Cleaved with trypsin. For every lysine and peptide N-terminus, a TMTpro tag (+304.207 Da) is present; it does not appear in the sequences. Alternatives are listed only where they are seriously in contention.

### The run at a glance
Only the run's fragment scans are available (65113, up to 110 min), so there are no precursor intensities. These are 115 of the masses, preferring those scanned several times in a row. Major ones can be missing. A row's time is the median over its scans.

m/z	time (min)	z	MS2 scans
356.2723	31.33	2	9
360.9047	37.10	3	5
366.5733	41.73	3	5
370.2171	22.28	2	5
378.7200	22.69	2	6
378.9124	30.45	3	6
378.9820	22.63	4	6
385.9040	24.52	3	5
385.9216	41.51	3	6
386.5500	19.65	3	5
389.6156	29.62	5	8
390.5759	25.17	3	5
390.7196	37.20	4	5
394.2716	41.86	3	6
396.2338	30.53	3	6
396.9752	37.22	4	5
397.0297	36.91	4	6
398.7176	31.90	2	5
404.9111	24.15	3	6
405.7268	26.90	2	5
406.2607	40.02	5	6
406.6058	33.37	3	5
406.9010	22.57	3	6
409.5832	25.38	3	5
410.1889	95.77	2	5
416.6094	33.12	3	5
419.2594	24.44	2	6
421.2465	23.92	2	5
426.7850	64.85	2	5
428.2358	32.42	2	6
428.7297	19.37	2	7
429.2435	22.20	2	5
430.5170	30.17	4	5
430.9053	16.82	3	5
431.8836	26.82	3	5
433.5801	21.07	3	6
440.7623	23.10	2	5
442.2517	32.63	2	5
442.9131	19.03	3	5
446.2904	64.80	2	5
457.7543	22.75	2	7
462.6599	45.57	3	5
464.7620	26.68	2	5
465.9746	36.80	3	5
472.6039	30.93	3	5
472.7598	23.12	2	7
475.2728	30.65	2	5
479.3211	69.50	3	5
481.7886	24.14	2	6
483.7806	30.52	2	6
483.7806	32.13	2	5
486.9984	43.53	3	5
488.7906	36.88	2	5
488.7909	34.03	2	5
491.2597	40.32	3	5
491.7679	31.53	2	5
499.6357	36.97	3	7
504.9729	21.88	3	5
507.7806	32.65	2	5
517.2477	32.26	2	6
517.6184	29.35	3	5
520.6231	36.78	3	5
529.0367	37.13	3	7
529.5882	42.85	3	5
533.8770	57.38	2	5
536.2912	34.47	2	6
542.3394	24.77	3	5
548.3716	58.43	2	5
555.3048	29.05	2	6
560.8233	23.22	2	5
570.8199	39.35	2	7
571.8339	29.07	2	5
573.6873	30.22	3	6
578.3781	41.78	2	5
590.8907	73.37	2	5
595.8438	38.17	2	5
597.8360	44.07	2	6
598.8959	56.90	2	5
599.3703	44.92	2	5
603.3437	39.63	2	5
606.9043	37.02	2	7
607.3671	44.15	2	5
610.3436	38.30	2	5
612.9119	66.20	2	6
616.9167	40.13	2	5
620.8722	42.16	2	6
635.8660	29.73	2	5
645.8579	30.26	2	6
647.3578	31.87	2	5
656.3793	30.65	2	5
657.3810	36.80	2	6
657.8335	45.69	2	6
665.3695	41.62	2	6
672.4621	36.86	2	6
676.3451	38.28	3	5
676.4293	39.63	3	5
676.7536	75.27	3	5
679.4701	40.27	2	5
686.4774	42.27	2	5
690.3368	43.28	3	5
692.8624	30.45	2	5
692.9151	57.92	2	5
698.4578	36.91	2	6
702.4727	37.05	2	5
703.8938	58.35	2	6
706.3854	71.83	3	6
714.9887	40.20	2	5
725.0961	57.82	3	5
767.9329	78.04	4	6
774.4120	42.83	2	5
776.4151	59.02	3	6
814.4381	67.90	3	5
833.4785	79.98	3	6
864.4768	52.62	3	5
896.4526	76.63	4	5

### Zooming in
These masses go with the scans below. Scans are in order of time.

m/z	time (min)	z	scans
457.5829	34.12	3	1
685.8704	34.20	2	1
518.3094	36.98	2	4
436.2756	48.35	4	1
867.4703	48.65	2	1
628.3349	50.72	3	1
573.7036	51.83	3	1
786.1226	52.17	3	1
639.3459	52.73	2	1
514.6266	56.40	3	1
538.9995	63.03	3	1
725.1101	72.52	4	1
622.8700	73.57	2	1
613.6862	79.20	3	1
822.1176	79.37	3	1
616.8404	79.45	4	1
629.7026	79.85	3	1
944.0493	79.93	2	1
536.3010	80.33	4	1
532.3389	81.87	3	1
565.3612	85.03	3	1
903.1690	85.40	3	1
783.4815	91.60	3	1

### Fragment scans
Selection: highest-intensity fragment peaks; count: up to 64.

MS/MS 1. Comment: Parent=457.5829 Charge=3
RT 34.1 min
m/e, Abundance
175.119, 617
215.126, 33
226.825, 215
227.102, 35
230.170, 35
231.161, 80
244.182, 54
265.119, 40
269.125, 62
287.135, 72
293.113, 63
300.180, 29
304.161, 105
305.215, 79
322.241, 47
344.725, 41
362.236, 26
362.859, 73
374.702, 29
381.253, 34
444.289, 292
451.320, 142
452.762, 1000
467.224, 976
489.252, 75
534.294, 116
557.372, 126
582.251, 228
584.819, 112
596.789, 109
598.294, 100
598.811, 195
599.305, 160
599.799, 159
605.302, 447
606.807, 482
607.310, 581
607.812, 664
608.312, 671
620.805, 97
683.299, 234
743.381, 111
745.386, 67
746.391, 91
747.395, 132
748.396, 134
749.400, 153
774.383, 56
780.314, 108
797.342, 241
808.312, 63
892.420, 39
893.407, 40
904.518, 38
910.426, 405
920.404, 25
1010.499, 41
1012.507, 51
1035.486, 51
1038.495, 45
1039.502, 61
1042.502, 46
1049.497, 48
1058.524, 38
Assignments:
* 175.119 = y1
* 304.161 = y2
* 467.224 = y3
* 582.251 = y4
* 683.299 = y5
* 797.342 = y6
* 910.426 = y7
* 231.161 = b1++
* 344.725 = b3++
* 904.518 = b5
* 452.762 = b5++
* 534.294 = b6++
* 598.811 = b7++
* 287.135 = y2-NH3
* 780.314 = y6-NH3
* 892.420 = y7-H2O
* 893.407 = y7-NH3
* 557.372 = b2-NH3
* 265.119 = int YE-CO
* 293.113 = int YE
* 305.215 = whole tag
Sequence: RLNTDYER (secure, 99%)

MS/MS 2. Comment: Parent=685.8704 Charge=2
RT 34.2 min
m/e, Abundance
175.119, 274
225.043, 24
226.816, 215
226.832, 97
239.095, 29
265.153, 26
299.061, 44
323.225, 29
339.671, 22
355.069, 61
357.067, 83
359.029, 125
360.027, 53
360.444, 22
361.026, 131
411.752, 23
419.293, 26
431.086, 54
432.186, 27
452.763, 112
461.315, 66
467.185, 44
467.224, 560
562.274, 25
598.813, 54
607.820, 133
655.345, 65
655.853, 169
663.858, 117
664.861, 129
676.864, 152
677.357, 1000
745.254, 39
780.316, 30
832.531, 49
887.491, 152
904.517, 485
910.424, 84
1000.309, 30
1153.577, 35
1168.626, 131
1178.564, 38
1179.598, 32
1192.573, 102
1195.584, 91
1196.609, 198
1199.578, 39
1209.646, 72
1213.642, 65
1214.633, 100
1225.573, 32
The same neutral mass as scan 1, in a different charge state and at about the same time. The peaks in common include scan 1's b5, b5++, b7++, y1, y3 and y7.
Assignments:
* 175.119 = y1
* 467.224 = y3
* 910.424 = y7
* 461.315 = b1
* 904.517 = b5
* 452.763 = b5++
* 598.813 = b7++
* 780.316 = y6-NH3
* 887.491 = b5-NH3
* 1179.598 = b7-NH3
* 676.864 = prec-H2O++
* 677.357 = prec-NH3++
Sequence: RLNTDYER (uncertain, 60%); alternatively something else (uncertain, 40%)

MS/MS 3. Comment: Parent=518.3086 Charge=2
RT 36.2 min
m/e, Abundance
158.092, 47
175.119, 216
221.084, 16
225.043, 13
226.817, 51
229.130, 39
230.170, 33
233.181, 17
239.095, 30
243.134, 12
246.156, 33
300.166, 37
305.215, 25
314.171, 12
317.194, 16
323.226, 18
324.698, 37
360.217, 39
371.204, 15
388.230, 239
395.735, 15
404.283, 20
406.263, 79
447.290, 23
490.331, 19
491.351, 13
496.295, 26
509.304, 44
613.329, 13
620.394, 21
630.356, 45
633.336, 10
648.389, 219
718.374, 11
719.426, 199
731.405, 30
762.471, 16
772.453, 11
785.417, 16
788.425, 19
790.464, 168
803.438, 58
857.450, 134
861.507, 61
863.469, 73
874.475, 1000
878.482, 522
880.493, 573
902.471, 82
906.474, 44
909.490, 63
Assignments:
* 175.119 = y1
* 246.156 = y2
* 317.194 = y3
* 388.230 = y4
* 630.356 = y6
* 406.263 = b1
* 648.389 = b3
* 719.426 = b4
* 790.464 = b5
* 861.507 = b6
* 158.092 = y1-NH3
* 229.130 = y2-NH3
* 300.166 = y3-NH3
* 371.204 = y4-NH3
* 613.329 = y6-NH3
* 772.453 = b5-H2O
* 491.351 = a2
* 620.394 = a3
* 762.471 = a5
* 509.304 = prec-H2O++
* 314.171 = int IEA
* 305.215 = whole tag
Sequence: TIEAAAR (secure, 99%)

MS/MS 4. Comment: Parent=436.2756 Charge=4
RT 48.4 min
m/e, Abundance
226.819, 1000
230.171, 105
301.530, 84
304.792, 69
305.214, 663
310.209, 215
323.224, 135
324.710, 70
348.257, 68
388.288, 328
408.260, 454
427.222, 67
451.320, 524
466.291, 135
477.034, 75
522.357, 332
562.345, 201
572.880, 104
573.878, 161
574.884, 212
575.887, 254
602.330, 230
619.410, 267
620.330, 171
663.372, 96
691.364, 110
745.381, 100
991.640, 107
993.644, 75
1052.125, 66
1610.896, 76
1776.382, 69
Assignments:
* 451.320 = y1
* 522.357 = y2
* 619.410 = y3
* 310.209 = y3++
* 562.345 = b5++
* 602.330 = b3-H2O
* 408.260 = a1
* 305.214 = whole tag
Sequence: MPSAKPAK (secure, 99%)

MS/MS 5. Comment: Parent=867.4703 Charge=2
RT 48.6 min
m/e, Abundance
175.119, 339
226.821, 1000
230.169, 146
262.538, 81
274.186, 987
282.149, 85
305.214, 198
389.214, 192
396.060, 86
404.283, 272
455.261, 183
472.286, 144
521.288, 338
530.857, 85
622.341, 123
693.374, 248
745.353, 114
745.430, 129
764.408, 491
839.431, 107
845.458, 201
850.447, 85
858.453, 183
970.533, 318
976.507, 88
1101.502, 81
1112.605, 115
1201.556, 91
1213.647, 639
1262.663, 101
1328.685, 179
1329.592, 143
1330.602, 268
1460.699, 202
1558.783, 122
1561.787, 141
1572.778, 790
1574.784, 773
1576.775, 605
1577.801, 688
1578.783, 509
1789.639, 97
Assignments:
* 175.119 = y1
* 274.186 = y2
* 472.286 = y4
* 970.533 = y9
* 1112.605 = y11
* 1213.647 = y12
* 1328.685 = y13
* 521.288 = b2
* 622.341 = b3
* 693.374 = b4
* 764.408 = b5
* 1262.663 = b10
* 455.261 = y4-NH3
* 858.453 = prec-H2O++
* 305.214 = whole tag
Sequence: TDTAAPNSSLPTVR (secure, 99%)

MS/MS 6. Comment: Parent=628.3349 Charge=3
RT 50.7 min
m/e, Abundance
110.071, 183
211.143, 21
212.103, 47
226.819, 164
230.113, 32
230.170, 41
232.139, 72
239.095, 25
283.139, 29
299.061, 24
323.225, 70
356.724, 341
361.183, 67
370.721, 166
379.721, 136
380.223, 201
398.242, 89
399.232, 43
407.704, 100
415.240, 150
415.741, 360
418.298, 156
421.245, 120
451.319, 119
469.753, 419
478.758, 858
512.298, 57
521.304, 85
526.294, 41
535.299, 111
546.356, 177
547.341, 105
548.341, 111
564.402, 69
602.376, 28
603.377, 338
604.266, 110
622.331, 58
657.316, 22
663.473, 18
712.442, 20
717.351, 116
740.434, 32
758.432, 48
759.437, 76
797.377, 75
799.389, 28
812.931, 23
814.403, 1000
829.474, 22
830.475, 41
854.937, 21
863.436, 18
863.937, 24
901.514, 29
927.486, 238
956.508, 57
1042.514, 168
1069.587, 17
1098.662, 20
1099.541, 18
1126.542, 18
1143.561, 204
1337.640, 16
Assignments:
* 232.139 = y2
* 361.183 = y3
* 604.266 = y5
* 717.351 = y6
* 814.403 = y7
* 407.704 = y7++
* 927.486 = y8
* 1042.514 = y9
* 1143.561 = y10
* 1337.640 = y12
* 418.298 = b1
* 546.356 = b2
* 603.377 = b3
* 740.434 = b4
* 370.721 = b4++
* 421.245 = b5++
* 956.508 = b6
* 478.758 = b6++
* 1069.587 = b7
* 535.299 = b7++
* 854.937 = b13++
* 797.377 = y7-NH3
* 1126.542 = y10-NH3
* 469.753 = b6-H2O++
* 526.294 = b7-H2O++
* 712.442 = a4
* 622.331 = prec-H2O+++
* 211.143 = int IP
* 110.071 = H immonium
Sequence: LQGHTDIPLNEEGR (secure, 99%)

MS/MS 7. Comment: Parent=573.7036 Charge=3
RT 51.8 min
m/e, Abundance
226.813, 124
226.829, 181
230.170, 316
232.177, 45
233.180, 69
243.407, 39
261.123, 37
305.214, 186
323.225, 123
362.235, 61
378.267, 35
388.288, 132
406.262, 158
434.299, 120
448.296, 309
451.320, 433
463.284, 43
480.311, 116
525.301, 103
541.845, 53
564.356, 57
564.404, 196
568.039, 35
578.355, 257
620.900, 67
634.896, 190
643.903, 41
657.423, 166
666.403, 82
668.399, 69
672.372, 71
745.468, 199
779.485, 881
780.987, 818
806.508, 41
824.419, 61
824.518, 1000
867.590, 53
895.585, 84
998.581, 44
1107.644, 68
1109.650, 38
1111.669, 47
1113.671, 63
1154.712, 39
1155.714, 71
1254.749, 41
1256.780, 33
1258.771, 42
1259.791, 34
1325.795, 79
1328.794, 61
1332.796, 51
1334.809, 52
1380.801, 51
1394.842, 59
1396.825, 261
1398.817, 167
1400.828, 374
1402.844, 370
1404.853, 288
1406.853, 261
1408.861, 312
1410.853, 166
Assignments:
* 451.320 = y1
* 564.404 = y2
* 824.518 = y4
* 657.423 = y6++
* 406.262 = b1
* 463.284 = b2
* 895.585 = b3
* 448.296 = b3++
* 578.355 = b5++
* 634.896 = b6++
* 806.508 = y4-H2O
* 378.267 = a1
* 867.590 = a3
* 305.214 = whole tag
Sequence: TGKPYIK (secure, 98%)

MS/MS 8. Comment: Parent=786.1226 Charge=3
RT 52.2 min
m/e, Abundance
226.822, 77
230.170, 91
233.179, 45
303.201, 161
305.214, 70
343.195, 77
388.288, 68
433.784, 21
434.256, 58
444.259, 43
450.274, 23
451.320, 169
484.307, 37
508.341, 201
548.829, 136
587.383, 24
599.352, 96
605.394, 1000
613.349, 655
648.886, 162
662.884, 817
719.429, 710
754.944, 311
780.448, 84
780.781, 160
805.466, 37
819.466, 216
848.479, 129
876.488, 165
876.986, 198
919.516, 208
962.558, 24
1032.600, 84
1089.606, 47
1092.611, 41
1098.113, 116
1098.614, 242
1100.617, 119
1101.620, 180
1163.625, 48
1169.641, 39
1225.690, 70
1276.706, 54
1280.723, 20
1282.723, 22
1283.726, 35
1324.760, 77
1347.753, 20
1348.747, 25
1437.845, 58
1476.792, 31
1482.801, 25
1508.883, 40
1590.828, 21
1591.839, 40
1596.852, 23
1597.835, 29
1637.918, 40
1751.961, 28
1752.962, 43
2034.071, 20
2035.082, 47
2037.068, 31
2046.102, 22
Assignments:
* 451.320 = y1
* 508.341 = y2
* 605.394 = y3
* 303.201 = y3++
* 848.479 = y5
* 919.516 = y6
* 1032.600 = y7
* 434.256 = b1
* 433.784 = b2++
* 484.307 = b3++
* 548.829 = b4++
* 1225.690 = b5
* 613.349 = b5++
* 1324.760 = b6
* 662.884 = b6++
* 1437.845 = b7
* 1508.883 = b8
* 754.944 = b8++
* 1637.918 = b9
* 819.466 = b9++
* 1751.961 = b10
* 876.488 = b10++
* 587.383 = y3-H2O
* 780.448 = prec-NH3+++
* 305.214 = whole tag
* 780.781 = prec-NH3+++ 13C
* 876.986 = b10++ 13C
* 1752.962 = b10 13C
Sequence: EKTEEVIAENPGK (secure, 99%)

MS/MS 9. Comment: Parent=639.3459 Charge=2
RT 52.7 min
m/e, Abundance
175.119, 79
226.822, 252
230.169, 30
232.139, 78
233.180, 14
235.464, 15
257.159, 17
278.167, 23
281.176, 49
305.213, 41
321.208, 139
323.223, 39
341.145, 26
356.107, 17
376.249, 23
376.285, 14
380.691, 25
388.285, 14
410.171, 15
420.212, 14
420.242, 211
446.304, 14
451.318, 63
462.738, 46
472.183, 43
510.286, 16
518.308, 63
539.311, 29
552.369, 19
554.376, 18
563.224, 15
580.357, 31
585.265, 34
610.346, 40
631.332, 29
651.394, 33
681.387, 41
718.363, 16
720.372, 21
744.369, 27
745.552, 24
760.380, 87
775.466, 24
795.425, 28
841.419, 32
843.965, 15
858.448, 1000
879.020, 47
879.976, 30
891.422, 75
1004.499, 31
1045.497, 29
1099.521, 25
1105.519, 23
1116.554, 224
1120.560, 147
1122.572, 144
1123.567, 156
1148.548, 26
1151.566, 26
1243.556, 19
Assignments:
* 175.119 = y1
* 518.308 = y4
* 858.448 = y7
* 420.242 = b1
* 631.332 = b3
* 760.380 = b4
* 891.422 = b5
* 1004.499 = b6
* 257.159 = y2-NH3
* 744.369 = y6-NH3
* 841.419 = y7-NH3
* 341.145 = int PNE
* 472.183 = int PNEM
* 585.265 = int PNEML
* 305.213 = whole tag
Sequence: DPNEMLVR (secure, 98%)

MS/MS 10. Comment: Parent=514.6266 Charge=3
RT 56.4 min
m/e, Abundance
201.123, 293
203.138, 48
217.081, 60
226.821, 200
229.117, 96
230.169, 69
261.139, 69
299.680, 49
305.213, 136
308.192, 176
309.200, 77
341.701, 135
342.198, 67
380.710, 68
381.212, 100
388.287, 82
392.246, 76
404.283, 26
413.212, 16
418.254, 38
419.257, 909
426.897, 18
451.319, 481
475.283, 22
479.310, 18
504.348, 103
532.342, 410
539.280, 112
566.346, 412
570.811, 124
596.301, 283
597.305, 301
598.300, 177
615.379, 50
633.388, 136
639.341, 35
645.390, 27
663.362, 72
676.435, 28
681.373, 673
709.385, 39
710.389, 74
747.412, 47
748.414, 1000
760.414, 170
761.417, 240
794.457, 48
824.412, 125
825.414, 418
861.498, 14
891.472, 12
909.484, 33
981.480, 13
Assignments:
* 451.319 = y1
* 566.346 = y2
* 681.373 = y3
* 794.457 = y4
* 909.484 = y5
* 419.257 = b1
* 532.342 = b2
* 633.388 = b3
* 748.414 = b4
* 861.498 = b5
* 663.362 = y3-H2O
* 891.472 = y5-H2O
* 615.379 = b3-H2O
* 504.348 = a2
* 201.123 = int DI-CO
* 217.081 = int TD
* 229.117 = int DI
* 305.213 = whole tag
Sequence: NITDIDDK (secure, 99%)

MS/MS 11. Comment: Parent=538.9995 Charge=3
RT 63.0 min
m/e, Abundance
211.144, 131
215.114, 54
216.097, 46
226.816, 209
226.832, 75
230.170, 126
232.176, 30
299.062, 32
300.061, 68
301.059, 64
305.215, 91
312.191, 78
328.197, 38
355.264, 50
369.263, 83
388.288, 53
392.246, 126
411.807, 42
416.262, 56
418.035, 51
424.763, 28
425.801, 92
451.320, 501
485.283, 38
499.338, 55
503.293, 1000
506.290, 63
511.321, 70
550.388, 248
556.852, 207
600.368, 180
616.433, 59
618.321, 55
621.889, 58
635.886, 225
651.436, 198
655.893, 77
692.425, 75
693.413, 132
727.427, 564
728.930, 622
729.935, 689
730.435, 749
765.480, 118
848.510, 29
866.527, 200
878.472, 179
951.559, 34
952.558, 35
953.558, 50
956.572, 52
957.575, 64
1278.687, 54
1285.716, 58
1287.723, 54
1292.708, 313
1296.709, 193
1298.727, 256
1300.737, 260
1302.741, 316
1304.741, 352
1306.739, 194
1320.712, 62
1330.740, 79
Assignments:
* 416.262 = y4
* 503.293 = y5
* 618.321 = y6
* 878.472 = y8
* 369.263 = b1++
* 425.801 = b2++
* 499.338 = b3++
* 556.852 = b4++
* 600.368 = b5++
* 635.886 = b6++
* 692.425 = b7++
* 215.114 = y2-NH3
* 328.197 = y3-NH3
* 485.283 = y5-H2O
* 305.215 = whole tag
Sequence: KIFDSALGR (secure, 99%)

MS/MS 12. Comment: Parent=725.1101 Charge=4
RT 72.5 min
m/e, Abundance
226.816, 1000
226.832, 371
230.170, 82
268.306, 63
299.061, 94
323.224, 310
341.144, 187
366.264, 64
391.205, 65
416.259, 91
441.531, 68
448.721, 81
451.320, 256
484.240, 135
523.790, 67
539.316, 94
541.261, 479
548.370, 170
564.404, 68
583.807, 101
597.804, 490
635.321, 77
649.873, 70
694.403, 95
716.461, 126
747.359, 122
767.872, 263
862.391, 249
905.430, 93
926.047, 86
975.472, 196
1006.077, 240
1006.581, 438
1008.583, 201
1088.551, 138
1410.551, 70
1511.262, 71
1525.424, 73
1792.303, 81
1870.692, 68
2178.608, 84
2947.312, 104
Assignments:
* 416.259 = y3
* 747.359 = y6
* 862.391 = y7
* 975.472 = y8
* 1088.551 = y9
* 391.205 = b4++
* 448.721 = b5++
* 484.240 = b6++
* 541.261 = b7++
* 597.804 = b8++
* 767.872 = b11++
* 905.430 = b13++
* 341.144 = int PQD
Sequence: AHHMDANLPQDFQILDSEDQLR (secure, 99%)

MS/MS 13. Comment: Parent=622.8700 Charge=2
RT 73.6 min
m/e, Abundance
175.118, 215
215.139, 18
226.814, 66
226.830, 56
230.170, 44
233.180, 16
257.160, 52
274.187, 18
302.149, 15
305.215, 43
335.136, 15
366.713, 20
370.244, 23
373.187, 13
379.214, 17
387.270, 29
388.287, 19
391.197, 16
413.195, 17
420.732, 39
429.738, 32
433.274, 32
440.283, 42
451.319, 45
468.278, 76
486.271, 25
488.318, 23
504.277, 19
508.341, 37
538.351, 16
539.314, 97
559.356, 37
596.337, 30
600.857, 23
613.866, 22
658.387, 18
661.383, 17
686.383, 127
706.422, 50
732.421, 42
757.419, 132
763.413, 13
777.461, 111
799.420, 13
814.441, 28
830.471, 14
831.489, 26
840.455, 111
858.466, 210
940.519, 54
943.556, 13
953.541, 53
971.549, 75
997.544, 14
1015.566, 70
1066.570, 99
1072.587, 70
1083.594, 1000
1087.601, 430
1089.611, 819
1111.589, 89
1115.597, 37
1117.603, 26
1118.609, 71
Assignments:
* 175.118 = y1
* 274.187 = y2
* 387.270 = y3
* 488.318 = y4
* 559.356 = y5
* 706.422 = y6
* 777.461 = y7
* 468.278 = b1
* 539.314 = b2
* 686.383 = b3
* 757.419 = b4
* 858.466 = b5
* 971.549 = b6
* 257.160 = y2-NH3
* 370.244 = y3-NH3
* 840.455 = b5-H2O
* 953.541 = b6-H2O
* 440.283 = a1
* 658.387 = a3
* 830.471 = a5
* 943.556 = a6
* 613.866 = prec-H2O++
* 391.197 = int AFAT
* 305.215 = whole tag
Sequence: YAFATLVR (secure, 99%)

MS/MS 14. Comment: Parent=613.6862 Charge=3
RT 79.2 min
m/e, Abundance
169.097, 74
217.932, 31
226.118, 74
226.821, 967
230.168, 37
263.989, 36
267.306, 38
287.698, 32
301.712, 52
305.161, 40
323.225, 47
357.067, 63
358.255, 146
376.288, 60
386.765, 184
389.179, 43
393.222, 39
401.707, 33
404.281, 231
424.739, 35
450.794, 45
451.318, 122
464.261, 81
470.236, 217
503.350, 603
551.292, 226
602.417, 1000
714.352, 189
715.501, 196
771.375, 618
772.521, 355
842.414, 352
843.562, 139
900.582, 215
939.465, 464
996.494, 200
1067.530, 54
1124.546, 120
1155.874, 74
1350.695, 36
Assignments:
* 393.222 = y3
* 464.261 = y4
* 551.292 = y5
* 714.352 = y6
* 771.375 = y7
* 842.414 = y8
* 939.465 = y9
* 470.236 = y9++
* 996.494 = y10
* 1067.530 = y11
* 1124.546 = y12
* 404.281 = b1
* 503.350 = b2
* 602.417 = b3
* 715.501 = b4
* 772.521 = b5
* 843.562 = b6
* 900.582 = b7
* 305.161 = y2-NH3
* 376.288 = a1
* 169.097 = int PA
* 226.118 = int AGP
* 389.179 = int PAGY
Sequence: VVVLGAGPAGYSAAFR (secure, 99%)

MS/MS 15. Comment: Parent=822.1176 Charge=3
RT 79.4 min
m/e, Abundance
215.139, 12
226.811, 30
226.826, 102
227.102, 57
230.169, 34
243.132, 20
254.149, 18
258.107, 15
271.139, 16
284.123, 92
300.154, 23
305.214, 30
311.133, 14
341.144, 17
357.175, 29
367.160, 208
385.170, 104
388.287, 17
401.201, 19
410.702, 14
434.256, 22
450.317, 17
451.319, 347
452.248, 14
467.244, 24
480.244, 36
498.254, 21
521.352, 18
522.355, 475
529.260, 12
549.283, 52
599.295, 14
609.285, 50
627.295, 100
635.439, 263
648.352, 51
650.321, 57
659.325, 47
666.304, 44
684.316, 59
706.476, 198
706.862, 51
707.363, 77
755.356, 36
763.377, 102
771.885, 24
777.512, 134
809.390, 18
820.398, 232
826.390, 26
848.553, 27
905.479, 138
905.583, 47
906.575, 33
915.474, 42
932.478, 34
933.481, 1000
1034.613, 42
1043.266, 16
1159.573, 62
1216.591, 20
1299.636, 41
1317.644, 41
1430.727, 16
Assignments:
* 451.319 = y1
* 522.355 = y2
* 635.439 = y3
* 706.476 = y4
* 777.512 = y5
* 848.553 = y6
* 1034.613 = y8
* 434.256 = b1
* 549.283 = b2
* 648.352 = b3
* 763.377 = b4
* 820.398 = b5
* 933.481 = b6
* 1159.573 = b8
* 1216.591 = b9
* 1317.644 = b10
* 1430.727 = b11
* 915.474 = b6-H2O
* 1299.636 = b10-H2O
* 215.139 = int TL
* 227.102 = int PE
* 243.132 = int LE
* 258.107 = int EGA
* 271.139 = int GAAA
* 284.123 = int PEG
* 300.154 = int LEG
* 385.170 = int PEGT
* 401.201 = int EGTL
* 498.254 = int PEGTL
* 627.295 = int PEGTLE
* 305.214 = whole tag
Sequence: EDVDGLPEGTLEGAAALAK (secure, 99%)

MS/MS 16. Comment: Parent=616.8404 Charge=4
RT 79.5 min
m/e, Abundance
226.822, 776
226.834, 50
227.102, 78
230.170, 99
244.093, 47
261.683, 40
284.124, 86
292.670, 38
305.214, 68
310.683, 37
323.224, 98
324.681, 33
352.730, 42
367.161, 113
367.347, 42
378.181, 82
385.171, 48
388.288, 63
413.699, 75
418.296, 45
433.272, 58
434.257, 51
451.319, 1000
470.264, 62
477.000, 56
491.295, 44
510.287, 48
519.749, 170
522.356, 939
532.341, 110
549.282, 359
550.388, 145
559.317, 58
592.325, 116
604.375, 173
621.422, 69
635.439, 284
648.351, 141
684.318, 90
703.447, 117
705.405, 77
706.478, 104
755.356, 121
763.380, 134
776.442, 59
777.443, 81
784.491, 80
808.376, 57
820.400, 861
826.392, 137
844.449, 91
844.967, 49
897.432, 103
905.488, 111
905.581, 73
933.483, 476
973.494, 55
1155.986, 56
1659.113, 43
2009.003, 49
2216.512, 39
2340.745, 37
Same neutral mass as scan 15, in a different charge state and at about the same time. The peaks in common include scan 15's b3, b4, b5, b6, y1, y2, y3 and y4.
Assignments:
* 451.319 = y1
* 522.356 = y2
* 261.683 = y2++
* 635.439 = y3
* 706.478 = y4
* 905.581 = y7
* 434.257 = b1
* 549.282 = b2
* 648.351 = b3
* 763.380 = b4
* 820.400 = b5
* 933.483 = b6
* 905.488 = a6
* 227.102 = int PE
* 284.124 = int PEG
* 385.171 = int PEGT
* 305.214 = whole tag
Sequence: EDVDGLPEGTLEGAAALAK (secure, 99%)
Likely co-fragmented peptide: TDALAVEGLDAAIER (3+), giving y5 559.317, b3 592.325, b4 705.405, b5 776.442, y8 844.449, y9 973.494

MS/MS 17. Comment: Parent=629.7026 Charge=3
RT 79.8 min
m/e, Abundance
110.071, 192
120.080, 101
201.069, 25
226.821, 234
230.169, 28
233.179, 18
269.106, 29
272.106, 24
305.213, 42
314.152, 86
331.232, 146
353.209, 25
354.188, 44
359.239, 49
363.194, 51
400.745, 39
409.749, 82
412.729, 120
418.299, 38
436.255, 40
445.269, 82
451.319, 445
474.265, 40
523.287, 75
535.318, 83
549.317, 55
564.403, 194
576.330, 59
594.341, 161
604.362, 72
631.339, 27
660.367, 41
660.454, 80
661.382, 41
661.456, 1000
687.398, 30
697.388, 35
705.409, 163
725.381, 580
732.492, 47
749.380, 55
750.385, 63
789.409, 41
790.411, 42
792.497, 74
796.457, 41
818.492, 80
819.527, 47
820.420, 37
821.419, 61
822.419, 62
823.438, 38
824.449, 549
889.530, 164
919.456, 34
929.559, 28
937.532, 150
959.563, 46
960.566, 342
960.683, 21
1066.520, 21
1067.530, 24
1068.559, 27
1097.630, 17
Assignments:
* 451.319 = y1
* 564.403 = y2
* 661.456 = y3
* 331.232 = y3++
* 732.492 = y4
* 819.527 = y5
* 594.341 = b3
* 725.381 = b4
* 824.449 = b5
* 937.532 = b6
* 576.330 = b3-H2O
* 697.388 = a4
* 796.457 = a5
* 305.213 = whole tag
Sequence: STTMVLMSAPLK (secure, 99%)
Likely co-fragmented peptide: LADTIAAHMPLK (3+), giving b3 604.362, b4 705.409, y4 792.497, b5 818.492, b6 889.530, y5 929.559, b7 960.566, b8 1097.630

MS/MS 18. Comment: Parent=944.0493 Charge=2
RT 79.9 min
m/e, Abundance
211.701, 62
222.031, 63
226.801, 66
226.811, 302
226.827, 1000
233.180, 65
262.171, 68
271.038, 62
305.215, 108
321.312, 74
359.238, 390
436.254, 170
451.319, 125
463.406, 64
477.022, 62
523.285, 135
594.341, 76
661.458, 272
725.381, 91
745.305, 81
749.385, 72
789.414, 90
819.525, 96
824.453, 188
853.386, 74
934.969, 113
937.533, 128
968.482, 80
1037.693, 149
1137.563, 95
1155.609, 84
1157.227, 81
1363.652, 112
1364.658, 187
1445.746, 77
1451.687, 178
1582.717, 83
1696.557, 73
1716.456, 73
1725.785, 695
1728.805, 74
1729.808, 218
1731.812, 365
Same neutral mass as scan 17, in a different charge state and at about the same time. The peaks in common include scan 17's b3, b4, b5, b6, y1, y3 and y5.
Assignments:
* 451.319 = y1
* 661.458 = y3
* 819.525 = y5
* 594.341 = b3
* 725.381 = b4
* 824.453 = b5
* 937.533 = b6
* 1155.609 = b8
* 305.215 = whole tag
Sequence: STTMVLMSAPLK (secure, 99%)

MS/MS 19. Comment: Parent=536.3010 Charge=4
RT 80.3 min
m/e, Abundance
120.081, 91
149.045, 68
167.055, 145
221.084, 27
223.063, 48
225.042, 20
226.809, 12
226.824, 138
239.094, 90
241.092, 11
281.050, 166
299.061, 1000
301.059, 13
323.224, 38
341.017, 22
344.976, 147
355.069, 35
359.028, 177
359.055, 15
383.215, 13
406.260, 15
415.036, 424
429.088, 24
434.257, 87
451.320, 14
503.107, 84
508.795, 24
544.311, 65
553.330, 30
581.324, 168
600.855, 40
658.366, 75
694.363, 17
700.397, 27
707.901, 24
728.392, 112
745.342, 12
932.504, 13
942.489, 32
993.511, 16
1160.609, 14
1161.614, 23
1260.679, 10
Assignments:
* 451.320 = y1
* 707.901 = y9++
* 434.257 = b1
* 581.324 = b2
* 728.392 = b3
* 406.260 = a1
* 553.330 = a2
* 700.397 = a3
* 120.081 = F immonium
Sequence: EFFQQLYFVANK (uncertain, 40%); alternatively something else (uncertain, 60%)

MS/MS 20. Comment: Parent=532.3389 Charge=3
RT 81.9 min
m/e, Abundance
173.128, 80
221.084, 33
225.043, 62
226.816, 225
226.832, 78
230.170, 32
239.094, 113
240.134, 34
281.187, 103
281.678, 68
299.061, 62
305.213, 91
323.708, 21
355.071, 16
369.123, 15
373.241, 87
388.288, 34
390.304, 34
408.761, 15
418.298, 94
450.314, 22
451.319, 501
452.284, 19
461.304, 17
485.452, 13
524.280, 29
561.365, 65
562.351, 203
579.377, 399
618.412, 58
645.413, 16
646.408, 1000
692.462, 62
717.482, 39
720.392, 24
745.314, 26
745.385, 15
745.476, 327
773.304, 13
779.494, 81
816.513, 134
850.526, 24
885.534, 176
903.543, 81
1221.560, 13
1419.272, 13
Assignments:
* 451.319 = y1
* 579.377 = y2
* 692.462 = y3
* 779.494 = y4
* 850.526 = y5
* 418.298 = b1
* 646.408 = b3
* 745.476 = b4
* 816.513 = b5
* 903.543 = b6
* 561.365 = y2-H2O
* 562.351 = y2-NH3
* 281.678 = y2-NH3++
* 885.534 = b6-H2O
* 390.304 = a1
* 618.412 = a3
* 717.482 = a4
* 305.213 = whole tag
Sequence: LDLVASLQK (secure, 99%)

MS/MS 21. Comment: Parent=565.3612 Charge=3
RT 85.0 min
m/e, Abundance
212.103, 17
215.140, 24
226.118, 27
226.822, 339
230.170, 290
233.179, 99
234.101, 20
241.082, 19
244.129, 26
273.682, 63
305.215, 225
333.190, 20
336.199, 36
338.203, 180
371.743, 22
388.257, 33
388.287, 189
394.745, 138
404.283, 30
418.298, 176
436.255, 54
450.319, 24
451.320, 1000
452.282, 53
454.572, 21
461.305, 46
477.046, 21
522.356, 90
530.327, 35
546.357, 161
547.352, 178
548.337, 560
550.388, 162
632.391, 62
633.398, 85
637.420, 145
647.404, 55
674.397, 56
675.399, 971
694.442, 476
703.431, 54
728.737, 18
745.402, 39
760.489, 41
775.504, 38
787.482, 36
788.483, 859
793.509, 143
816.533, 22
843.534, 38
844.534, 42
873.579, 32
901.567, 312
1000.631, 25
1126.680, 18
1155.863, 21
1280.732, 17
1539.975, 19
Assignments:
* 451.320 = y1
* 550.388 = y2
* 637.420 = y3
* 694.442 = y4
* 793.509 = y5
* 418.298 = b1
* 546.357 = b2
* 675.399 = b3
* 788.483 = b4
* 901.567 = b5
* 1000.631 = b6
* 775.504 = y5-H2O
* 388.257 = y5-H2O++
* 1126.680 = b8-H2O
* 647.404 = a3
* 760.489 = a4
* 226.118 = int VGS-H2O
* 244.129 = int VGS
* 305.215 = whole tag
Sequence: LQELLVGSVK (secure, 99%)

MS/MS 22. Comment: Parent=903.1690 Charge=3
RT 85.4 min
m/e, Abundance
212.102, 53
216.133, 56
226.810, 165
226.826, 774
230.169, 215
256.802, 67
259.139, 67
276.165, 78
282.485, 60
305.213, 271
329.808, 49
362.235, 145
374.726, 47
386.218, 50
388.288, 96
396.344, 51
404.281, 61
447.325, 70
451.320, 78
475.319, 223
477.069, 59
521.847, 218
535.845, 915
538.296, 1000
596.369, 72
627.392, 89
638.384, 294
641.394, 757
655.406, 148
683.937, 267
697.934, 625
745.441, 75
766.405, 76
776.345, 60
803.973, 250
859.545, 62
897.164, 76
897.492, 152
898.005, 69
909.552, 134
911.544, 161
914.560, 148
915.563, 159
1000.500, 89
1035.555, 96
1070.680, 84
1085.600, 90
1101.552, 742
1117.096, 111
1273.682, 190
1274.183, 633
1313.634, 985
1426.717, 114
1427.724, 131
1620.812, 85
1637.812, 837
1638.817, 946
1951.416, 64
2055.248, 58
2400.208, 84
Assignments:
* 276.165 = y2
* 538.296 = y4
* 766.405 = y6
* 1000.500 = y8
* 1101.552 = y9
* 1313.634 = y11
* 1426.717 = y12
* 1637.812 = y14
* 1035.555 = y15++
* 1117.096 = y16++
* 362.235 = b1
* 475.319 = b2
* 638.384 = b3
* 1070.680 = b4
* 535.845 = b4++
* 641.394 = b6++
* 697.934 = b7++
* 803.973 = b9++
* 898.005 = b11++
* 1085.600 = b14++
* 259.139 = y2-NH3
* 447.325 = a2
* 897.164 = prec-H2O+++
* 897.492 = prec-NH3+++
* 212.102 = int PN
* 596.369 = int YK
* 305.213 = whole tag
* 1427.724 = y12 13C
* 1638.817 = y14 13C
Sequence: GLYKPNLPDTSFLDYVTR (secure, 99%)

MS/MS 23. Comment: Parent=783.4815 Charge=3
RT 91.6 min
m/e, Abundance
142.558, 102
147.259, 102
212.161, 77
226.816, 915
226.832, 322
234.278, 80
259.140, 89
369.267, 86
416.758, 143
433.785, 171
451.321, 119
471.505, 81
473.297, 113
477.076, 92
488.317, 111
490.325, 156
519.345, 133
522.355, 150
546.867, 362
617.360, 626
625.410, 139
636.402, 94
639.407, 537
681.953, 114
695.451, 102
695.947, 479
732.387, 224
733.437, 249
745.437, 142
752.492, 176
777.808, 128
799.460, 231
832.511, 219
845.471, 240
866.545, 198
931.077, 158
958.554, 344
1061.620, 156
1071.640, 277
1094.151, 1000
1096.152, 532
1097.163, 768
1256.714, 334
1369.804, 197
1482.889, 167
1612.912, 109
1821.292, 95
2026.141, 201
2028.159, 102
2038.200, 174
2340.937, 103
Assignments:
* 488.317 = y4
* 617.360 = y5
* 732.387 = y6
* 845.471 = y7
* 958.554 = y8
* 1071.640 = y9
* 1256.714 = y11
* 1369.804 = y12
* 1482.889 = y13
* 433.785 = b2++
* 490.325 = b3++
* 546.867 = b4++
* 639.407 = b6++
* 695.947 = b7++
* 752.492 = b8++
* 931.077 = b11++
* 259.140 = y2-NH3
* 733.437 = y13-NH3++
* 777.808 = prec-NH3+++
Sequence: KELLGQLLLDEIVTR (secure, 99%)

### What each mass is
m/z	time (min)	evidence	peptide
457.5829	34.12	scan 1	RLNTDYER
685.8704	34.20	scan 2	RLNTDYER (uncertain)
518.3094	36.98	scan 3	TIEAAAR
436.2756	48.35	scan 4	MPSAKPAK
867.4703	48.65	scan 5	TDTAAPNSSLPTVR
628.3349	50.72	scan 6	LQGHTDIPLNEEGR
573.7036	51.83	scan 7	TGKPYIK
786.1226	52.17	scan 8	EKTEEVIAENPGK
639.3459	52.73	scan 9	DPNEMLVR
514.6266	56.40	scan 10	NITDIDDK
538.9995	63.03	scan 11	KIFDSALGR
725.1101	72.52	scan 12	AHHMDANLPQDFQILDSEDQLR
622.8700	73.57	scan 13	YAFATLVR
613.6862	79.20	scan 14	VVVLGAGPAGYSAAFR
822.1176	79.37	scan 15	EDVDGLPEGTLEGAAALAK
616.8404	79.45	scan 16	EDVDGLPEGTLEGAAALAK
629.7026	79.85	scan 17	STTMVLMSAPLK
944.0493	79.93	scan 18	STTMVLMSAPLK
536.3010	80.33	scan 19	EFFQQLYFVANK (only a guess)
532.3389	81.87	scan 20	LDLVASLQK
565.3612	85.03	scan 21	LQELLVGSVK
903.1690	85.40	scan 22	GLYKPNLPDTSFLDYVTR
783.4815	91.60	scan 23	KELLGQLLLDEIVTR